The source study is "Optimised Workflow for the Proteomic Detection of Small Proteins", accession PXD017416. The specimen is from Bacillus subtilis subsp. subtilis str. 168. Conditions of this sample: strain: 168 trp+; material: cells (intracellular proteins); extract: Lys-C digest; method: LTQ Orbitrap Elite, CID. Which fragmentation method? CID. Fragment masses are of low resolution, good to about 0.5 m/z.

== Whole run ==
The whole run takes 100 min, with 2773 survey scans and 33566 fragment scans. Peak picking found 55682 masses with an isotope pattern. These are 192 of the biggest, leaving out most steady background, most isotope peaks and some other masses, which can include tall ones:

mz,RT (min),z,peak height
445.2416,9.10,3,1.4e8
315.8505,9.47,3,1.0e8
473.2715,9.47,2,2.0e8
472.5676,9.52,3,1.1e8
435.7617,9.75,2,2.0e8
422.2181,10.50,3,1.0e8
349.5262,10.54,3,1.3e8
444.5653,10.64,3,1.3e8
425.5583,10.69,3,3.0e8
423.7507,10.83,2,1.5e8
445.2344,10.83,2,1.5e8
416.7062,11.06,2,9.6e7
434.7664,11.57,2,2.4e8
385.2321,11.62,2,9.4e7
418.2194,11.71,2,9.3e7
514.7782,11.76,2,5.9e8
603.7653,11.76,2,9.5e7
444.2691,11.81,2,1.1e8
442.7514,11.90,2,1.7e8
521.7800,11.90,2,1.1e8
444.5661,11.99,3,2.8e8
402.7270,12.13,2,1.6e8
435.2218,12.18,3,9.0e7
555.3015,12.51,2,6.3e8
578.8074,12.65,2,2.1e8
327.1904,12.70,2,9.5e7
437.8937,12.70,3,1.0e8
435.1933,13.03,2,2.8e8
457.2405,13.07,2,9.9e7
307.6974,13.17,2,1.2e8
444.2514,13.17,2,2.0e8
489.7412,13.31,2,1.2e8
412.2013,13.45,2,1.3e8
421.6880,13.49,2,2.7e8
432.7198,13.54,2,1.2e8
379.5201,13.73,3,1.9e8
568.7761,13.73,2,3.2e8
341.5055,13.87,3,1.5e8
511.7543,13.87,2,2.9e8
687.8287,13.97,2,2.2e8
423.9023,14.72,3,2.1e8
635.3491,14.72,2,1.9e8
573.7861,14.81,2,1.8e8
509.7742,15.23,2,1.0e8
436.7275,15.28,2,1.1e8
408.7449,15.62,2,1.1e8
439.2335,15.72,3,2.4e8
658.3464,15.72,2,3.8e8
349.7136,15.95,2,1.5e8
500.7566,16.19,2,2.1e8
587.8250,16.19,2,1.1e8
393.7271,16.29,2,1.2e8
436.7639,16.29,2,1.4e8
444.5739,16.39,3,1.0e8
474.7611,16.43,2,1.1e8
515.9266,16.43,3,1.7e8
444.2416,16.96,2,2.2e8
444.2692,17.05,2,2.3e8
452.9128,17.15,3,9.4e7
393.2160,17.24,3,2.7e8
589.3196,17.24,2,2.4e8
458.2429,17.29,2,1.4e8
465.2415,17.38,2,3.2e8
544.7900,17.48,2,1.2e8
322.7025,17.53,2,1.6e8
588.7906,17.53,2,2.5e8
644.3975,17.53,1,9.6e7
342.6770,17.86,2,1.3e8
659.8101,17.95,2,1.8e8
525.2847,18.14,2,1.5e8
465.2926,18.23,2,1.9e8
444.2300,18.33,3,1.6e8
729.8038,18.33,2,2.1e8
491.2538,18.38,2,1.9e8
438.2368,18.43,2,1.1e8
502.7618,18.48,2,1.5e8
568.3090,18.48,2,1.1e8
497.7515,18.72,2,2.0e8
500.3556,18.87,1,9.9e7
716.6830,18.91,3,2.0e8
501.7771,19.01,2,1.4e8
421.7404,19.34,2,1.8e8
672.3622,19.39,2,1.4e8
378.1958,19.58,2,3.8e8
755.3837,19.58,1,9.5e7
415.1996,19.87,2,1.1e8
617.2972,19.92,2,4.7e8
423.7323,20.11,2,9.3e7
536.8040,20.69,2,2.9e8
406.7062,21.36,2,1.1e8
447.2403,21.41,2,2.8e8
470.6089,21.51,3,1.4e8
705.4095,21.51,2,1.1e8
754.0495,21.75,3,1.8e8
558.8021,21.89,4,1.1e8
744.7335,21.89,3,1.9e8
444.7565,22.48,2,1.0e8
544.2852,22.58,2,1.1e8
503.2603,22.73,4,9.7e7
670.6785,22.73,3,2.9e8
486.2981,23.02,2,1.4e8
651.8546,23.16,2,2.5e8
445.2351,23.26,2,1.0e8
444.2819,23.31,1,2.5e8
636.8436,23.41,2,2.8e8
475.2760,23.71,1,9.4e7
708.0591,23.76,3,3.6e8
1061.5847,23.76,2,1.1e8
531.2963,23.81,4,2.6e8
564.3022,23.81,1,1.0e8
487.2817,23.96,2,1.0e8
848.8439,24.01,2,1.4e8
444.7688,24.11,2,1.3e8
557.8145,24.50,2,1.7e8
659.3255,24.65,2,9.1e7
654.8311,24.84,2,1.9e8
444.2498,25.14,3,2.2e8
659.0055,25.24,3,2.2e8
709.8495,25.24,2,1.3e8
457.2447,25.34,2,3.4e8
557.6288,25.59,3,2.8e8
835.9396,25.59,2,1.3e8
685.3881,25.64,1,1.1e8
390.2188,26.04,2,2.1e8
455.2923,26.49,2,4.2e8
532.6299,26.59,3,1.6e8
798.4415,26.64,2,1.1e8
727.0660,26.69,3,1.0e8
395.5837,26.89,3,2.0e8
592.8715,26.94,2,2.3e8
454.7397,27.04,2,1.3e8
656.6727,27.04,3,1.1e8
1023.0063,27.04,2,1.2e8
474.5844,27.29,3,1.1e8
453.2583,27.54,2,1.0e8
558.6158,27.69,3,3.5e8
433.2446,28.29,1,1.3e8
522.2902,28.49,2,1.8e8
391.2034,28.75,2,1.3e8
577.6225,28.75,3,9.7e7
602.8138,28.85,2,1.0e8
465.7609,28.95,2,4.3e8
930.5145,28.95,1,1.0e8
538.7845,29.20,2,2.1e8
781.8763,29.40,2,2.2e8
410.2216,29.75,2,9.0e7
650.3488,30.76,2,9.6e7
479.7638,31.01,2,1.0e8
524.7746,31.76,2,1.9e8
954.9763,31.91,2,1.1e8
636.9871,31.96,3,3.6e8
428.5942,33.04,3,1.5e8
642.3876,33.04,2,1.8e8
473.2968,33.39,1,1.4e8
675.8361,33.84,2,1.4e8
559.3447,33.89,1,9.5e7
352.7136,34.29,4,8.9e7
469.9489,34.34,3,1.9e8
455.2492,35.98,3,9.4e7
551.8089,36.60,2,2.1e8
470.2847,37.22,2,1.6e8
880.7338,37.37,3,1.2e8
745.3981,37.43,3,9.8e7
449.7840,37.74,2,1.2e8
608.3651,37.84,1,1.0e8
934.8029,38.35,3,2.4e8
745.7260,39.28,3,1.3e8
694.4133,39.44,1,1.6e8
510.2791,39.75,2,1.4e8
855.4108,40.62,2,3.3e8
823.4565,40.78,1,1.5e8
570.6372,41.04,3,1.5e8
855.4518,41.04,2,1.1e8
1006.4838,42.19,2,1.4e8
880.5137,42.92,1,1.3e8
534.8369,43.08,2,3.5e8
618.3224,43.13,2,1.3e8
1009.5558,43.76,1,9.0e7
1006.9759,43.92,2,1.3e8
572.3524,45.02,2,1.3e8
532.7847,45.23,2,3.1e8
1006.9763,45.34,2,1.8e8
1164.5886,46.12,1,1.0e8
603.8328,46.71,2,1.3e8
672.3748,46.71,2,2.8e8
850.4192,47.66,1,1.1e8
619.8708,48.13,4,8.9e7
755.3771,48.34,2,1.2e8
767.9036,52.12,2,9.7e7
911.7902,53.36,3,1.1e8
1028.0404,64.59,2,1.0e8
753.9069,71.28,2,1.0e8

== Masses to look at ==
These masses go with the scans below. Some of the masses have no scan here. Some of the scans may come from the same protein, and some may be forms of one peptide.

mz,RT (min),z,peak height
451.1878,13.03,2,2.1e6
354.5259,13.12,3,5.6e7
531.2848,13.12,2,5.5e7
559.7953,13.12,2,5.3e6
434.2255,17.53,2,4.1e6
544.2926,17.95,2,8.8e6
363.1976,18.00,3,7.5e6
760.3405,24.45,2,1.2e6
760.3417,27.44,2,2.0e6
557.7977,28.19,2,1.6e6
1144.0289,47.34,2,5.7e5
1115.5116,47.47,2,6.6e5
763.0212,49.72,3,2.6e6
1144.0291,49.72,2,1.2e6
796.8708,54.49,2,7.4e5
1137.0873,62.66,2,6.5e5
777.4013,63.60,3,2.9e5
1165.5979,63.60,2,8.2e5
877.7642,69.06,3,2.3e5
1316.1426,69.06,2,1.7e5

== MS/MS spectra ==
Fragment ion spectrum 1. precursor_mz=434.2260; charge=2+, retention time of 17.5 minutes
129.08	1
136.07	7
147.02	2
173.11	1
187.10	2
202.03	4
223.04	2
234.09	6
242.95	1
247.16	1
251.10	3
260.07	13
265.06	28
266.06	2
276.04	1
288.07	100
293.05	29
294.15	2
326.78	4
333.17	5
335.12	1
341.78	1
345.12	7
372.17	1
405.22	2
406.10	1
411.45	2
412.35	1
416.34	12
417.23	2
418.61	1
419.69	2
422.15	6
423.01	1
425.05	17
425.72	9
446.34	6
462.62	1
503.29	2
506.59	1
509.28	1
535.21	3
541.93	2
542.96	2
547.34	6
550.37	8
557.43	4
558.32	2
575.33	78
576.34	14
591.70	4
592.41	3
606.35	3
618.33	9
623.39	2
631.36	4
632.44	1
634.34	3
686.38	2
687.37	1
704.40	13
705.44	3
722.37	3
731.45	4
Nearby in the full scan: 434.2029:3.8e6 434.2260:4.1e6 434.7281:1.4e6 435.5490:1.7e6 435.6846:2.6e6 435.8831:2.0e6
Identified fragments:
- y1+, 147.02
- y2+, 234.09
- a2+, 265.06
- y5++, 288.07
- b2+, 293.05
- y3+, 333.17
- b3+, 422.15
- b3+ M+1, 423.01
- parent-H2O++, 425.05
- y4+, 446.34
- b4+, 535.21
- y5+, 575.33
- y5+ M+1, 576.34
- a5+, 606.35
- b5+, 634.34
- y6-H2O+, 686.38
- y6+, 704.40
- y6+ M+1, 705.44
Peptide matches:
  YEELVSK	99%

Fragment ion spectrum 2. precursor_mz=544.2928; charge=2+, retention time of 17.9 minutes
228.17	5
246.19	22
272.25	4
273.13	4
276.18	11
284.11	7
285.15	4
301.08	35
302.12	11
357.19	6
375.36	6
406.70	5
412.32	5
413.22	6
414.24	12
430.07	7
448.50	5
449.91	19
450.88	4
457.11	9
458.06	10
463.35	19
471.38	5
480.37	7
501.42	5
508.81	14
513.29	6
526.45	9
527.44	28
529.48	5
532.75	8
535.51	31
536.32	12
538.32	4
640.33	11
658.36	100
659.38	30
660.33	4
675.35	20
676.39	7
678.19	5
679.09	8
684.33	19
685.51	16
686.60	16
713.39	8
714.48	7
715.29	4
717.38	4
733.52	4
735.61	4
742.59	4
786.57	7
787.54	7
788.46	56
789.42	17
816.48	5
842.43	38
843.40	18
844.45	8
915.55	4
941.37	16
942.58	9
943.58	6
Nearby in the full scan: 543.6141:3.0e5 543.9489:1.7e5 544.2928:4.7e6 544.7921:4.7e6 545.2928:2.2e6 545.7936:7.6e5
Identified fragments: no assignments
Peptide matches: none found

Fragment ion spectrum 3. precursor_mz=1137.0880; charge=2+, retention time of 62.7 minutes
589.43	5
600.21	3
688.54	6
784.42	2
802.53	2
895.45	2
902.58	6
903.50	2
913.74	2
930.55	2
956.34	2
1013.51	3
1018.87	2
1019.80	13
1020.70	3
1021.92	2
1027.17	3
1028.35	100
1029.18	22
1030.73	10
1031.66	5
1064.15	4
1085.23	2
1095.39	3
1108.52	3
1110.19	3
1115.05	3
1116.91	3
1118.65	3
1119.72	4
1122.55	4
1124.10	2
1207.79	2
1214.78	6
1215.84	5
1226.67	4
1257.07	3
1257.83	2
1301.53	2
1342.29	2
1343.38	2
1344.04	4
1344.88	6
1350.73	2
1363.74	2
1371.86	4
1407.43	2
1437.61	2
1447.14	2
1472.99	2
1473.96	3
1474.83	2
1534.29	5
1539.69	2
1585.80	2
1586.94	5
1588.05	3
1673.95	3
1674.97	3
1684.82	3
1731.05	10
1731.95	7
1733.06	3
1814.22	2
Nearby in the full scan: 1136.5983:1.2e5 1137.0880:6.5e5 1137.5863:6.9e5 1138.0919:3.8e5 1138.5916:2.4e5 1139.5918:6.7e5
Identified fragments:
- y5+, 589.43
- y6+, 688.54
- b8-NH3+, 784.42
- b9+, 930.55
- y19++, 1028.35
- y9+, 1030.73
- y11+, 1214.78
- y11+ M+1, 1215.84
- b12-NH3+, 1226.67
- b13+, 1371.86
- y14+, 1586.94
- y14+ M+1, 1588.05
- y15+, 1673.95
- y15+ M+1, 1674.97
- y16+, 1731.05
- y16+ M+1, 1731.95
Peptide matches:
  FAPNLGSNEEALQTIVEAIEK	99%

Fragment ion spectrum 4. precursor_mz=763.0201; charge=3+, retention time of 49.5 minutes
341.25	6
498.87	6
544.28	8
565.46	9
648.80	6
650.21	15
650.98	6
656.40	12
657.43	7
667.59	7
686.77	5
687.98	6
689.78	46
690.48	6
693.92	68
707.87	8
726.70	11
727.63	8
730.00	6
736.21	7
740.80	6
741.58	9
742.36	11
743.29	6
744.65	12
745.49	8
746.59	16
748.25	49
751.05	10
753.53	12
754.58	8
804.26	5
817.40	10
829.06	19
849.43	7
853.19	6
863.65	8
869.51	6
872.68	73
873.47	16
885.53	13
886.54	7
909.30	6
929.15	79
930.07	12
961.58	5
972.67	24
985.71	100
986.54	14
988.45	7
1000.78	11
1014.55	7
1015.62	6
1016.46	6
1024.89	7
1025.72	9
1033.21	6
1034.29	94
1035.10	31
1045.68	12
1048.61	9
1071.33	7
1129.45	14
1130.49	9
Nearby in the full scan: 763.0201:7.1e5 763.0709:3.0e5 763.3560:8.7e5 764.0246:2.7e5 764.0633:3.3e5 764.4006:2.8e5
Identified fragments:
- y3+, 341.25
- b4+, 544.28
- y9++, 565.46
- y11++, 650.21
- y5+, 656.40
- y18+++, 689.78
- y12++, 707.87
- b6+, 744.65
- y6-H2O+, 753.53
- y6-H2O+ M+1, 754.58
- y14++, 829.06
- y15-H2O++, 863.65
- y15++, 872.68
- y7+, 885.53
- y7+ M+1, 886.54
- y16++, 929.15
- y17++, 985.71
- b8+, 988.45
- y8+, 1014.55
- y8+ M+1, 1015.62
- y18++, 1034.29
- b9+, 1045.68
- b18++, 1071.33
- y9+, 1129.45
- y9+ M+1, 1130.49
Peptide matches:
  (cam)-YPIISIEDGLDENDWEGHK	80%

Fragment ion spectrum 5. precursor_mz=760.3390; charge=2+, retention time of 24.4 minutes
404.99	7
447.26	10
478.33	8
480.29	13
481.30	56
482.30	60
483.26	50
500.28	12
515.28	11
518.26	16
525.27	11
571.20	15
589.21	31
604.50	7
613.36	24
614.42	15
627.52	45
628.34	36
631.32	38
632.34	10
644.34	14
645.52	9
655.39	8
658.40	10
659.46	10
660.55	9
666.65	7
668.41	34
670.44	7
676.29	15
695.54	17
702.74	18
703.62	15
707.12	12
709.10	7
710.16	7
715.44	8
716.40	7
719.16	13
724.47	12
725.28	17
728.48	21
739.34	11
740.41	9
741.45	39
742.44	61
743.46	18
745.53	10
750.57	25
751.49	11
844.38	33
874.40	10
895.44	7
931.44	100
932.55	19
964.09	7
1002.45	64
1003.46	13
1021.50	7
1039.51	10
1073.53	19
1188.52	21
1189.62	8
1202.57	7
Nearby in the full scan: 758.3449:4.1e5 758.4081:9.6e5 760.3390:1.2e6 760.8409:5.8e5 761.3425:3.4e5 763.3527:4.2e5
Identified fragments: no assignments
Peptide matches: no confident match

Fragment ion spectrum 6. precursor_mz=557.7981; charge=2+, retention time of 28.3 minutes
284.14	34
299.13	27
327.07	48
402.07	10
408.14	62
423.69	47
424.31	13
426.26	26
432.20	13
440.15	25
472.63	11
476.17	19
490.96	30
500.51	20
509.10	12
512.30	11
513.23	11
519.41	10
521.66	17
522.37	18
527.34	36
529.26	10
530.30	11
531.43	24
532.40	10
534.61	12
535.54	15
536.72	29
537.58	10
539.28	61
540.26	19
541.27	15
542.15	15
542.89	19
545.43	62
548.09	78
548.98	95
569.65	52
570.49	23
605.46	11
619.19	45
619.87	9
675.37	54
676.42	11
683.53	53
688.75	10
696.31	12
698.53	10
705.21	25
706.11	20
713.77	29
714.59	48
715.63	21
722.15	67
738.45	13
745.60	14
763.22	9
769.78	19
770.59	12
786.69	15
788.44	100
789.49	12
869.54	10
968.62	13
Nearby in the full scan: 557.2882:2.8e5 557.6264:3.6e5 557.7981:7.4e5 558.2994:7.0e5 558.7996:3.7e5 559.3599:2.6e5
Identified fragments:
- a2+, 299.13
- b2+, 327.07
- y4+, 402.07
- b3+, 440.15
- b4+, 527.34
- y5+, 531.43
- y5+ M+1, 532.40
- parent-H2O++, 548.98
- y7+, 675.37
- y7+ M+1, 676.42
- y8+, 788.44
- y8+ M+1, 789.49
- b8+, 869.54
- b9+, 968.62
Peptide matches:
  (+26)-YHLSGEGVVK	65%

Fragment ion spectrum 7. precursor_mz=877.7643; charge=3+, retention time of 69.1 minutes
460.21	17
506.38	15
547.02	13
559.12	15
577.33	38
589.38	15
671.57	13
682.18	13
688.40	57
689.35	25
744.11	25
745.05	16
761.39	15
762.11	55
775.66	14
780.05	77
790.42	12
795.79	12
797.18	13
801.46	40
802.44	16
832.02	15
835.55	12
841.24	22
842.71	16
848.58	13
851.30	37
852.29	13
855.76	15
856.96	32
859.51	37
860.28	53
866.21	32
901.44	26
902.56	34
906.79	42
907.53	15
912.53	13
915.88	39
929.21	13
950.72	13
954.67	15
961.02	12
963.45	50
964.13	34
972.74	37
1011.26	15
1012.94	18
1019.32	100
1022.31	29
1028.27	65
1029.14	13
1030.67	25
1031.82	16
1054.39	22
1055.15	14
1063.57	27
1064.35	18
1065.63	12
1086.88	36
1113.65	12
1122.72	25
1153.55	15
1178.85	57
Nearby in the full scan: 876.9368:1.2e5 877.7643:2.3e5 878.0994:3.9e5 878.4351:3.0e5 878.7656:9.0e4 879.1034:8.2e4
Relative to scan 3, the neutral mass is about 358.11 Da heavier. The peaks in common include scan 3's y5+, y6+, y9+ and y19++.
Identified fragments:
- y4+, 460.21
- b6+, 577.33
- y5+, 589.38
- y6+, 688.40
- y6+ M+1, 689.35
- y7+, 801.46
- y7+ M+1, 802.44
- y16++, 866.21
- b9+, 901.44
- y8+, 902.56
- b18++, 915.88
- b19-H2O++, 963.45
- b19++, 972.74
- b20++, 1022.31
- y19++, 1028.27
- y9+, 1030.67
- y9+ M+1, 1031.82
- y20++, 1063.57
- b21++, 1086.88
- b23++, 1178.85
Peptide matches:
  DEGGFAPNLGSNEEALQTIVEAIEK	90%

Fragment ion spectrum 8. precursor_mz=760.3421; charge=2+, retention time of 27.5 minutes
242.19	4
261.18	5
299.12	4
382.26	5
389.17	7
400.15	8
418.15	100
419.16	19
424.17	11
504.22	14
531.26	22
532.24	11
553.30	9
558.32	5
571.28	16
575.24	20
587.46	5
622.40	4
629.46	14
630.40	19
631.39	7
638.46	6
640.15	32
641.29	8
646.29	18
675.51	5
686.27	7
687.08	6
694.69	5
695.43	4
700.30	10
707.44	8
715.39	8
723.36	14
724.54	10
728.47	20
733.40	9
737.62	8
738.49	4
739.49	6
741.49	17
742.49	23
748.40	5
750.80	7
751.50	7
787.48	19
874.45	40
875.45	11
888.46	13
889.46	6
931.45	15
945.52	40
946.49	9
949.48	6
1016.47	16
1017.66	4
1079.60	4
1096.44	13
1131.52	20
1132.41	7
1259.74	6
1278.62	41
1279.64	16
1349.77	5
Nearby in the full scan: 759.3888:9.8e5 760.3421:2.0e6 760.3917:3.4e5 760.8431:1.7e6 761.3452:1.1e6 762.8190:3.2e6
Identified fragments:
- b2+, 242.19
- y2+, 261.18
- b3+, 389.17
- y3+, 424.17
- b4+, 504.22
- y4-H2O+, 553.30
- y4+, 571.28
- b5+, 575.24
- y11++, 640.15
- b6+, 646.29
- y12++, 675.51
- y5+, 700.30
- b7-H2O+, 715.39
- b7+, 733.40
- parent-H2O++, 751.50
- y6+, 787.48
- y7+, 874.45
- y7+ M+1, 875.45
- b9-H2O+, 931.45
- y8+, 945.52
- y8+ M+1, 946.49
- b9+, 949.48
- y9+, 1016.47
- y9+ M+1, 1017.66
- b10+, 1096.44
- y10+, 1131.52
- y10+ M+1, 1132.41
- y11+, 1278.62
- y11+ M+1, 1279.64
Peptide matches:
  (cam)-LAM(ox)DAASSEFYNK	80%

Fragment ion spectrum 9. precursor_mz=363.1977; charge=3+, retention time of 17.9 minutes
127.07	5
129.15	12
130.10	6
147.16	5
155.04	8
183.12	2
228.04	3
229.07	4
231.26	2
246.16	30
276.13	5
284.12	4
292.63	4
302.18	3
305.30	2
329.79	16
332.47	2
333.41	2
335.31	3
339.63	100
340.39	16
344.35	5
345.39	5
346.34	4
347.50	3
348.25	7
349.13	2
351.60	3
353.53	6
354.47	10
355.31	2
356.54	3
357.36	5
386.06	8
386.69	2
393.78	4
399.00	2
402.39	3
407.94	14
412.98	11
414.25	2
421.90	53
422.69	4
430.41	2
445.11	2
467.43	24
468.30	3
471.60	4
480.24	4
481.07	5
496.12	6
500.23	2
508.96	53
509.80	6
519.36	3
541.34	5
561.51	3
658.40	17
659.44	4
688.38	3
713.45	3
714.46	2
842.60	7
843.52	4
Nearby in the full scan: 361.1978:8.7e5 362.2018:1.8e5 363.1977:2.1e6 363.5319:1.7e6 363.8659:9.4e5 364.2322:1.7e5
Identified fragments:
- y1-H2O+, 129.15
- y1+, 147.16
- b2+, 155.04
- y2+, 246.16
- b3+, 302.18
- y6++, 329.79
- y7++, 393.78
- b8-H2O++, 412.98
- b8++, 421.90
- b4+, 430.41
- y8++, 467.43
- y6+, 658.40
- y6+ M+1, 659.44
- b7+, 713.45
Peptide matches:
  (+26)-AGFKPGEEVK	75%

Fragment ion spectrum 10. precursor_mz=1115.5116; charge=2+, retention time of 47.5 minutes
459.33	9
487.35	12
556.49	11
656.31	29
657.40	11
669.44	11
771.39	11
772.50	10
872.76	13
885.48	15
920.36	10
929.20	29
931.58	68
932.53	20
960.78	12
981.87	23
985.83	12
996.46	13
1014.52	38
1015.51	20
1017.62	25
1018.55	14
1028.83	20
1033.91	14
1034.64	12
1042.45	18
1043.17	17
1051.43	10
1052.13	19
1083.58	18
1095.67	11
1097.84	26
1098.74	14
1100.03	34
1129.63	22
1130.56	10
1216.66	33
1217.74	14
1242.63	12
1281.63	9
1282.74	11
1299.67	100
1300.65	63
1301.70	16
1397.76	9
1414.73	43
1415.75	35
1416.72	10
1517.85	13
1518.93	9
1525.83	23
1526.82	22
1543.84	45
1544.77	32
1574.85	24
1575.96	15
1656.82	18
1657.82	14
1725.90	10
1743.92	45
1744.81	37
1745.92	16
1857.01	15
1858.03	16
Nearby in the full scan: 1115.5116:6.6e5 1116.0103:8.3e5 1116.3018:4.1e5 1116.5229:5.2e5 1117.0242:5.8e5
Identified fragments:
- a4+, 459.33
- b4+, 487.35
- b5-H2O+ or y9-H2O++, 556.49
- y5+, 656.31
- y5+ M+1, 657.40
- b6-H2O+, 669.44
- y6+, 771.39
- y15++, 872.76
- y7+, 885.48
- y16++, 929.20
- b8+, 931.58
- b8+ M+1, 932.53
- y17++, 985.83
- y8-H2O+, 996.46
- y8+, 1014.52
- y8+ M+1, 1015.51
- b10-H2O+, 1083.58
- y9+, 1129.63
- y9+ M+1, 1130.56
- b11+, 1216.66
- b11+ M+1, 1217.74
- y10+, 1242.63
- y11-H2O+, 1281.63
- y11+, 1299.67
- y11+ M+1, 1300.65
- y12+, 1414.73
- y12+ M+1, 1415.75
- y13+, 1543.84
- y13+ M+1, 1544.77
- b14+, 1574.85
- b14+ M+1, 1575.96
- y14+, 1656.82
- y14+ M+1, 1657.82
- y15+, 1743.92
- y15+ M+1, 1744.81
- y16+, 1857.01
- y16+ M+1, 1858.03
Peptide matches:
  YPIISIEDGLDENDWEGHK	90%

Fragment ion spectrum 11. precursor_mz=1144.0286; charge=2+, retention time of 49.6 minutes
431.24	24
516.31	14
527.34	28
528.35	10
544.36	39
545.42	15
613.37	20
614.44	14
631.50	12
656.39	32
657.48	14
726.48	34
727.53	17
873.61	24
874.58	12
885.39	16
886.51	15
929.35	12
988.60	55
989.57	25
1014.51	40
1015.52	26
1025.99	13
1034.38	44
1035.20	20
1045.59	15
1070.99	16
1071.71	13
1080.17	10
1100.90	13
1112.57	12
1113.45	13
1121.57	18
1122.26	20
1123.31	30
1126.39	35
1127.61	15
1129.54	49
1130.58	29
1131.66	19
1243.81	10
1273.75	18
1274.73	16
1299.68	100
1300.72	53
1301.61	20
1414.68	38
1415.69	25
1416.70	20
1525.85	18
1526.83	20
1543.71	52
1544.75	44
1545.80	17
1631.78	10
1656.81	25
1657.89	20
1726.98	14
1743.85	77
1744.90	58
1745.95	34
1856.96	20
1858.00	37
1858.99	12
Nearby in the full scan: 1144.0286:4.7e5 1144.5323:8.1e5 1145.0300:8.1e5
Against scan 10, this peptide measures about 57.03 Da heavier. Shared peaks include that scan's y8+, y9+, y11+, y12+, y13+, y14+, y15+ and y16+. Moved by the same mass: that scan's b4+ to 544.36, b8+ to 988.60, b11+ to 1273.75, b14+ to 1631.78.
Identified fragments:
- b3+, 431.24
- a4+, 516.31
- b4-NH3+, 527.34
- b4-NH3+ M+1, 528.35
- b4+, 544.36
- b4+ M+1, 545.42
- b5-H2O+, 613.37
- b5+, 631.50
- y5+, 656.39
- y5+ M+1, 657.48
- b6-H2O+, 726.48
- b6-H2O+ M+1, 727.53
- b7+, 873.61
- b7+ M+1, 874.58
- y7+, 885.39
- b8+, 988.60
- b8+ M+1, 989.57
- y8+, 1014.51
- y8+ M+1, 1015.52
- y18++, 1034.38
- b9+, 1045.59
- y9-NH3+, 1112.57
- y9+, 1129.54
- y9+ M+1, 1130.58
- b11+, 1273.75
- b11+ M+1, 1274.73
- y11+, 1299.68
- y11+ M+1, 1300.72
- y12+, 1414.68
- y12+ M+1, 1415.69
- y13+, 1543.71
- y13+ M+1, 1544.75
- b14+, 1631.78
- y14+, 1656.81
- y14+ M+1, 1657.89
- y15+, 1743.85
- y15+ M+1, 1744.90
- y16+, 1856.96
Peptide matches:
  (cam)-YPIISIEDGLDENDWEGHK	85%

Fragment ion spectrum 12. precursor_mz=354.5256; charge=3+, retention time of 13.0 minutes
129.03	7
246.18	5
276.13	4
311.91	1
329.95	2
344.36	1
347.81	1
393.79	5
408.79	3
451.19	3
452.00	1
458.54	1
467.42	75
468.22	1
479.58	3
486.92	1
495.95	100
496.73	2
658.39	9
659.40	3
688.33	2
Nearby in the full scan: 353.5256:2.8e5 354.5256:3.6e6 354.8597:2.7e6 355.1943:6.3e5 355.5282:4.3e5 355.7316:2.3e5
Identified fragments:
- b2+, 129.03
- y2+, 246.18
- b3+, 276.13
- y7++, 393.79
- b8++, 408.79
- y8++, 467.42
- y9++, 495.95
- y6+, 658.39
- y6+ M+1, 659.40
Peptide matches:
  AGFKPGEEVK	99%

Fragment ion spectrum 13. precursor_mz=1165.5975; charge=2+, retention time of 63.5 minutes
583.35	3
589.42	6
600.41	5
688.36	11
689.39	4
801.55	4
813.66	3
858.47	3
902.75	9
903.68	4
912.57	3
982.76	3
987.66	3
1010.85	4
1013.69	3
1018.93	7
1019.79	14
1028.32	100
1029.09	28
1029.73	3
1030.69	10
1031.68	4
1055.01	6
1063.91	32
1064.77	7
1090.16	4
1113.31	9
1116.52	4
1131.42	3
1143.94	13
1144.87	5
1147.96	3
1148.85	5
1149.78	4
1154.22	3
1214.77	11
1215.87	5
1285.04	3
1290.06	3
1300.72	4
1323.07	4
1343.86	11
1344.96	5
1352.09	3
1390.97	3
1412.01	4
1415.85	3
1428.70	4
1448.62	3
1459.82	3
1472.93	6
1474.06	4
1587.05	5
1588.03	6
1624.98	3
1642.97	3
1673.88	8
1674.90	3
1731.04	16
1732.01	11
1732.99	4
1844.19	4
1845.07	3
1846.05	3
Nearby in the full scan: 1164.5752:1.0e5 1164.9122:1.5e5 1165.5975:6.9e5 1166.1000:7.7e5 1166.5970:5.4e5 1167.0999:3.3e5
Compared with scan 3, this peptide measures about 57.02 Da heavier. Shared peaks include scan 3's y5+, y6+, y9+, y11+, y14+, y15+, y16+ and y19++. Shifted by that mass: scan 3's b9+ to 987.66 (b10+ here), b13+ to 1428.70 (b14+ here).
Identified fragments:
- b6-NH3+, 583.35
- y5+, 589.42
- b6+, 600.41
- y6+, 688.36
- y6+ M+1, 689.39
- y7+, 801.55
- b9+, 858.47
- y8+, 902.75
- y8+ M+1, 903.68
- b10+, 987.66
- y9-NH3+, 1013.69
- y19++, 1028.32
- y9+, 1030.69
- y9+ M+1, 1031.68
- y20++, 1063.91
- b11+, 1116.52
- y10+, 1143.94
- y10+ M+1, 1144.87
- y11+, 1214.77
- y11+ M+1, 1215.87
- b13+, 1300.72
- y12+, 1343.86
- y12+ M+1, 1344.96
- b14+, 1428.70
- y13+, 1472.93
- y13+ M+1, 1474.06
- y14+, 1587.05
- y14+ M+1, 1588.03
- b16-H2O+, 1624.98
- b16+, 1642.97
- y15+, 1673.88
- y15+ M+1, 1674.90
- y16+, 1731.04
- y16+ M+1, 1732.01
- y17+, 1844.19
- y17+ M+1, 1845.07
Peptide matches:
  GFAPNLGSNEEALQTIVEAIEK	99%

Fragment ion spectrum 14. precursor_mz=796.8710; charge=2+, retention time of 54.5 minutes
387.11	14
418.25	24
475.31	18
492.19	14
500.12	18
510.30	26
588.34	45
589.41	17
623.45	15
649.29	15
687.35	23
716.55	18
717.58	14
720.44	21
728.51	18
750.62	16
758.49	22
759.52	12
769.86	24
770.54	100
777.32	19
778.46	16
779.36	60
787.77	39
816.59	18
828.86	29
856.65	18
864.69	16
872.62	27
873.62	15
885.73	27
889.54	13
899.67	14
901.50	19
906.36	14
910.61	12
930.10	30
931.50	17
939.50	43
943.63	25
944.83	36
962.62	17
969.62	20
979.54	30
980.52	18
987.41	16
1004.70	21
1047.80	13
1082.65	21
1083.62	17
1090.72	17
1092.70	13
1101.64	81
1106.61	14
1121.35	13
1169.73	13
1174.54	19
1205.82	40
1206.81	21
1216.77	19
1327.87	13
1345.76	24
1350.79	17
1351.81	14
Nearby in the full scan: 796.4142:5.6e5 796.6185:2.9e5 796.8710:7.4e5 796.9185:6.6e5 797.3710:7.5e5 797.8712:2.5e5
Compared with scan 10, the neutral mass is about 637.28 Da lighter. Recurring here: scan 10's b8+ and b11+. Moved by the same mass: that scan's y9+ to 492.19 (y4+ here), y12+ to 777.32 (y7+ here), y13+ to 906.36 (y8+ here), y15+ to 1106.61 (y10+ here).
Identified fragments:
- y4+, 492.19
- b6+, 687.35
- y7+, 777.32
- parent-H2O++, 787.77
- b7+, 816.59
- y8+, 906.36
- b8+, 931.50
- b10+, 1101.64
- y10+, 1106.61
- b11+, 1216.77
- b12+, 1345.76
Peptide matches:
  YPIISIEDGLDEND	99%

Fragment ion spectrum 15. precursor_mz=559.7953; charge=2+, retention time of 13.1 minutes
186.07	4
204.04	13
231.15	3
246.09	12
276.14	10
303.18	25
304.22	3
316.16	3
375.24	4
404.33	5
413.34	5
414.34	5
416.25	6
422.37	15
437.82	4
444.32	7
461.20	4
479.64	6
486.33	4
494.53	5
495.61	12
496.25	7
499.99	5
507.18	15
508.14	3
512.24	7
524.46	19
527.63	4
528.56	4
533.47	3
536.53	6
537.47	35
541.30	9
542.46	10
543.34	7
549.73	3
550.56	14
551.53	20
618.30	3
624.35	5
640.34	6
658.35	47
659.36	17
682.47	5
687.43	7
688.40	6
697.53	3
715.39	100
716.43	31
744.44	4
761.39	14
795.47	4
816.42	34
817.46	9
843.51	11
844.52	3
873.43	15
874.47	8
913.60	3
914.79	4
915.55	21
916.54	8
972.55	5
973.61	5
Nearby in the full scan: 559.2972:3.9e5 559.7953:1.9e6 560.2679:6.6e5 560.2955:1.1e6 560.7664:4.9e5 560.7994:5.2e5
Identified fragments:
- y2+, 246.09
- b3+, 276.14
- y3+, 375.24
- b4+, 404.33
- y7++, 422.37
- y9++, 524.46
- b6-NH3+, 541.30
- parent-H2O++, 550.56
- y5+, 618.30
- y6+, 715.39
- y6+ M+1, 716.43
- b7+, 744.44
- y7+, 843.51
- y7+ M+1, 844.52
- b8+, 873.43
- b8+ M+1, 874.47
Peptide matches:
  AGFKPGE(cam)EVK	45%
  AGFKPGEE(cam)VK	15%
  AGFK(cam)PGEEVK	15%
Positional isomers that this scan does not fully resolve.

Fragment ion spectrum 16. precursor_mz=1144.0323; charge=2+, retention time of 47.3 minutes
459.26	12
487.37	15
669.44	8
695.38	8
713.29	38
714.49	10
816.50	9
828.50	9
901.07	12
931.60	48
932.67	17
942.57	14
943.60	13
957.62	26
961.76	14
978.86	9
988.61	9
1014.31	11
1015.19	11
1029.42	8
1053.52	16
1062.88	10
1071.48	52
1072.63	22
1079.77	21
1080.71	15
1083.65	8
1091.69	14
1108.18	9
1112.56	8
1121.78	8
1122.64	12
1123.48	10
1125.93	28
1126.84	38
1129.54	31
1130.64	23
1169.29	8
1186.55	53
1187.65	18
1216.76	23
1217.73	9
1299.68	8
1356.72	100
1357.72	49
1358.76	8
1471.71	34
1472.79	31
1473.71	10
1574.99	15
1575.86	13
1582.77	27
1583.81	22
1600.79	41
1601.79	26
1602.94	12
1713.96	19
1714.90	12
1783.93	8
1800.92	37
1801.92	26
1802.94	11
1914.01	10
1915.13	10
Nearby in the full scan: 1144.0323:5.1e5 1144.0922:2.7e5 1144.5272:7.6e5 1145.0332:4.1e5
Identified fragments:
- b4+, 487.37
- b6-H2O+, 669.44
- y5-H2O+, 695.38
- y5+, 713.29
- y5+ M+1, 714.49
- b7+, 816.50
- y6+, 828.50
- y15++, 901.07
- b8+, 931.60
- b8+ M+1, 932.67
- y7+, 942.57
- y16++, 957.62
- b9+, 988.61
- y17++, 1014.31
- y8-H2O+, 1053.52
- y8+, 1071.48
- y8+ M+1, 1072.63
- b10-H2O+, 1083.65
- y9+, 1186.55
- y9+ M+1, 1187.65
- b11+, 1216.76
- b11+ M+1, 1217.73
- y10+, 1299.68
- y11+, 1356.72
- y11+ M+1, 1357.72
- y12+, 1471.71
- y12+ M+1, 1472.79
- y13-H2O+, 1582.77
- y13-H2O+ M+1, 1583.81
- y13+, 1600.79
- y13+ M+1, 1601.79
- y14+, 1713.96
- y14+ M+1, 1714.90
- y15-NH3+, 1783.93
- y15+, 1800.92
- y15+ M+1, 1801.92
- y16+, 1914.01
- y16+ M+1, 1915.13
Peptide matches:
  YPIISIEDGLDENDWEGH(cam)K	40%
  YPIISIEDGLDENDWE(cam)GHK	30%
Positional isomers that this scan does not fully resolve.

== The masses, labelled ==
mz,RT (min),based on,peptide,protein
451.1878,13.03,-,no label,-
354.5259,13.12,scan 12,AGFKPGEEVK,eno
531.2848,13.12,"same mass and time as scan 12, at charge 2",AGFKPGEEVK,eno
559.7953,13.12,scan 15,AGFKPGE(cam)EVK (only a guess),"eno, if the peptide is right"
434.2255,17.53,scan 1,YEELVSK,eno
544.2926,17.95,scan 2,no label,-
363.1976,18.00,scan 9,(+26)-AGFKPGEEVK (uncertain),"eno, if the peptide is right"
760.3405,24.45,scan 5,no label,-
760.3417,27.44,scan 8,(cam)-LAM(ox)DAASSEFYNK (uncertain),"eno, if the peptide is right"
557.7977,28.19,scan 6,(+26)-YHLSGEGVVK (uncertain),"eno, if the peptide is right"
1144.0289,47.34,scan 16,YPIISIEDGLDENDWEGH(cam)K (only a guess),"eno, if the peptide is right"
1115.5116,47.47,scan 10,YPIISIEDGLDENDWEGHK,eno
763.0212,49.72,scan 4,(cam)-YPIISIEDGLDENDWEGHK (uncertain),"eno, if the peptide is right"
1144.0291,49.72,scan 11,(cam)-YPIISIEDGLDENDWEGHK,eno
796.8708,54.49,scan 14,YPIISIEDGLDEND,eno
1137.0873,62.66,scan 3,FAPNLGSNEEALQTIVEAIEK,eno
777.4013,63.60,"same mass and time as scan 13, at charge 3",GFAPNLGSNEEALQTIVEAIEK,eno
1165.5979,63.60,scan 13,GFAPNLGSNEEALQTIVEAIEK,eno
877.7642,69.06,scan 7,DEGGFAPNLGSNEEALQTIVEAIEK,eno
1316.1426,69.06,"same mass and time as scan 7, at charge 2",DEGGFAPNLGSNEEALQTIVEAIEK,eno

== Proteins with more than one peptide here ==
- Scans 1, 3, 7, 10, 11, 12, 13 and 14: 7 peptides of Enolase (eno, P37869). These scans cover residues 204-238 and 274-299 of its 430 residues. Scans 4, 6, 8, 9, 15 and 16 may belong here too.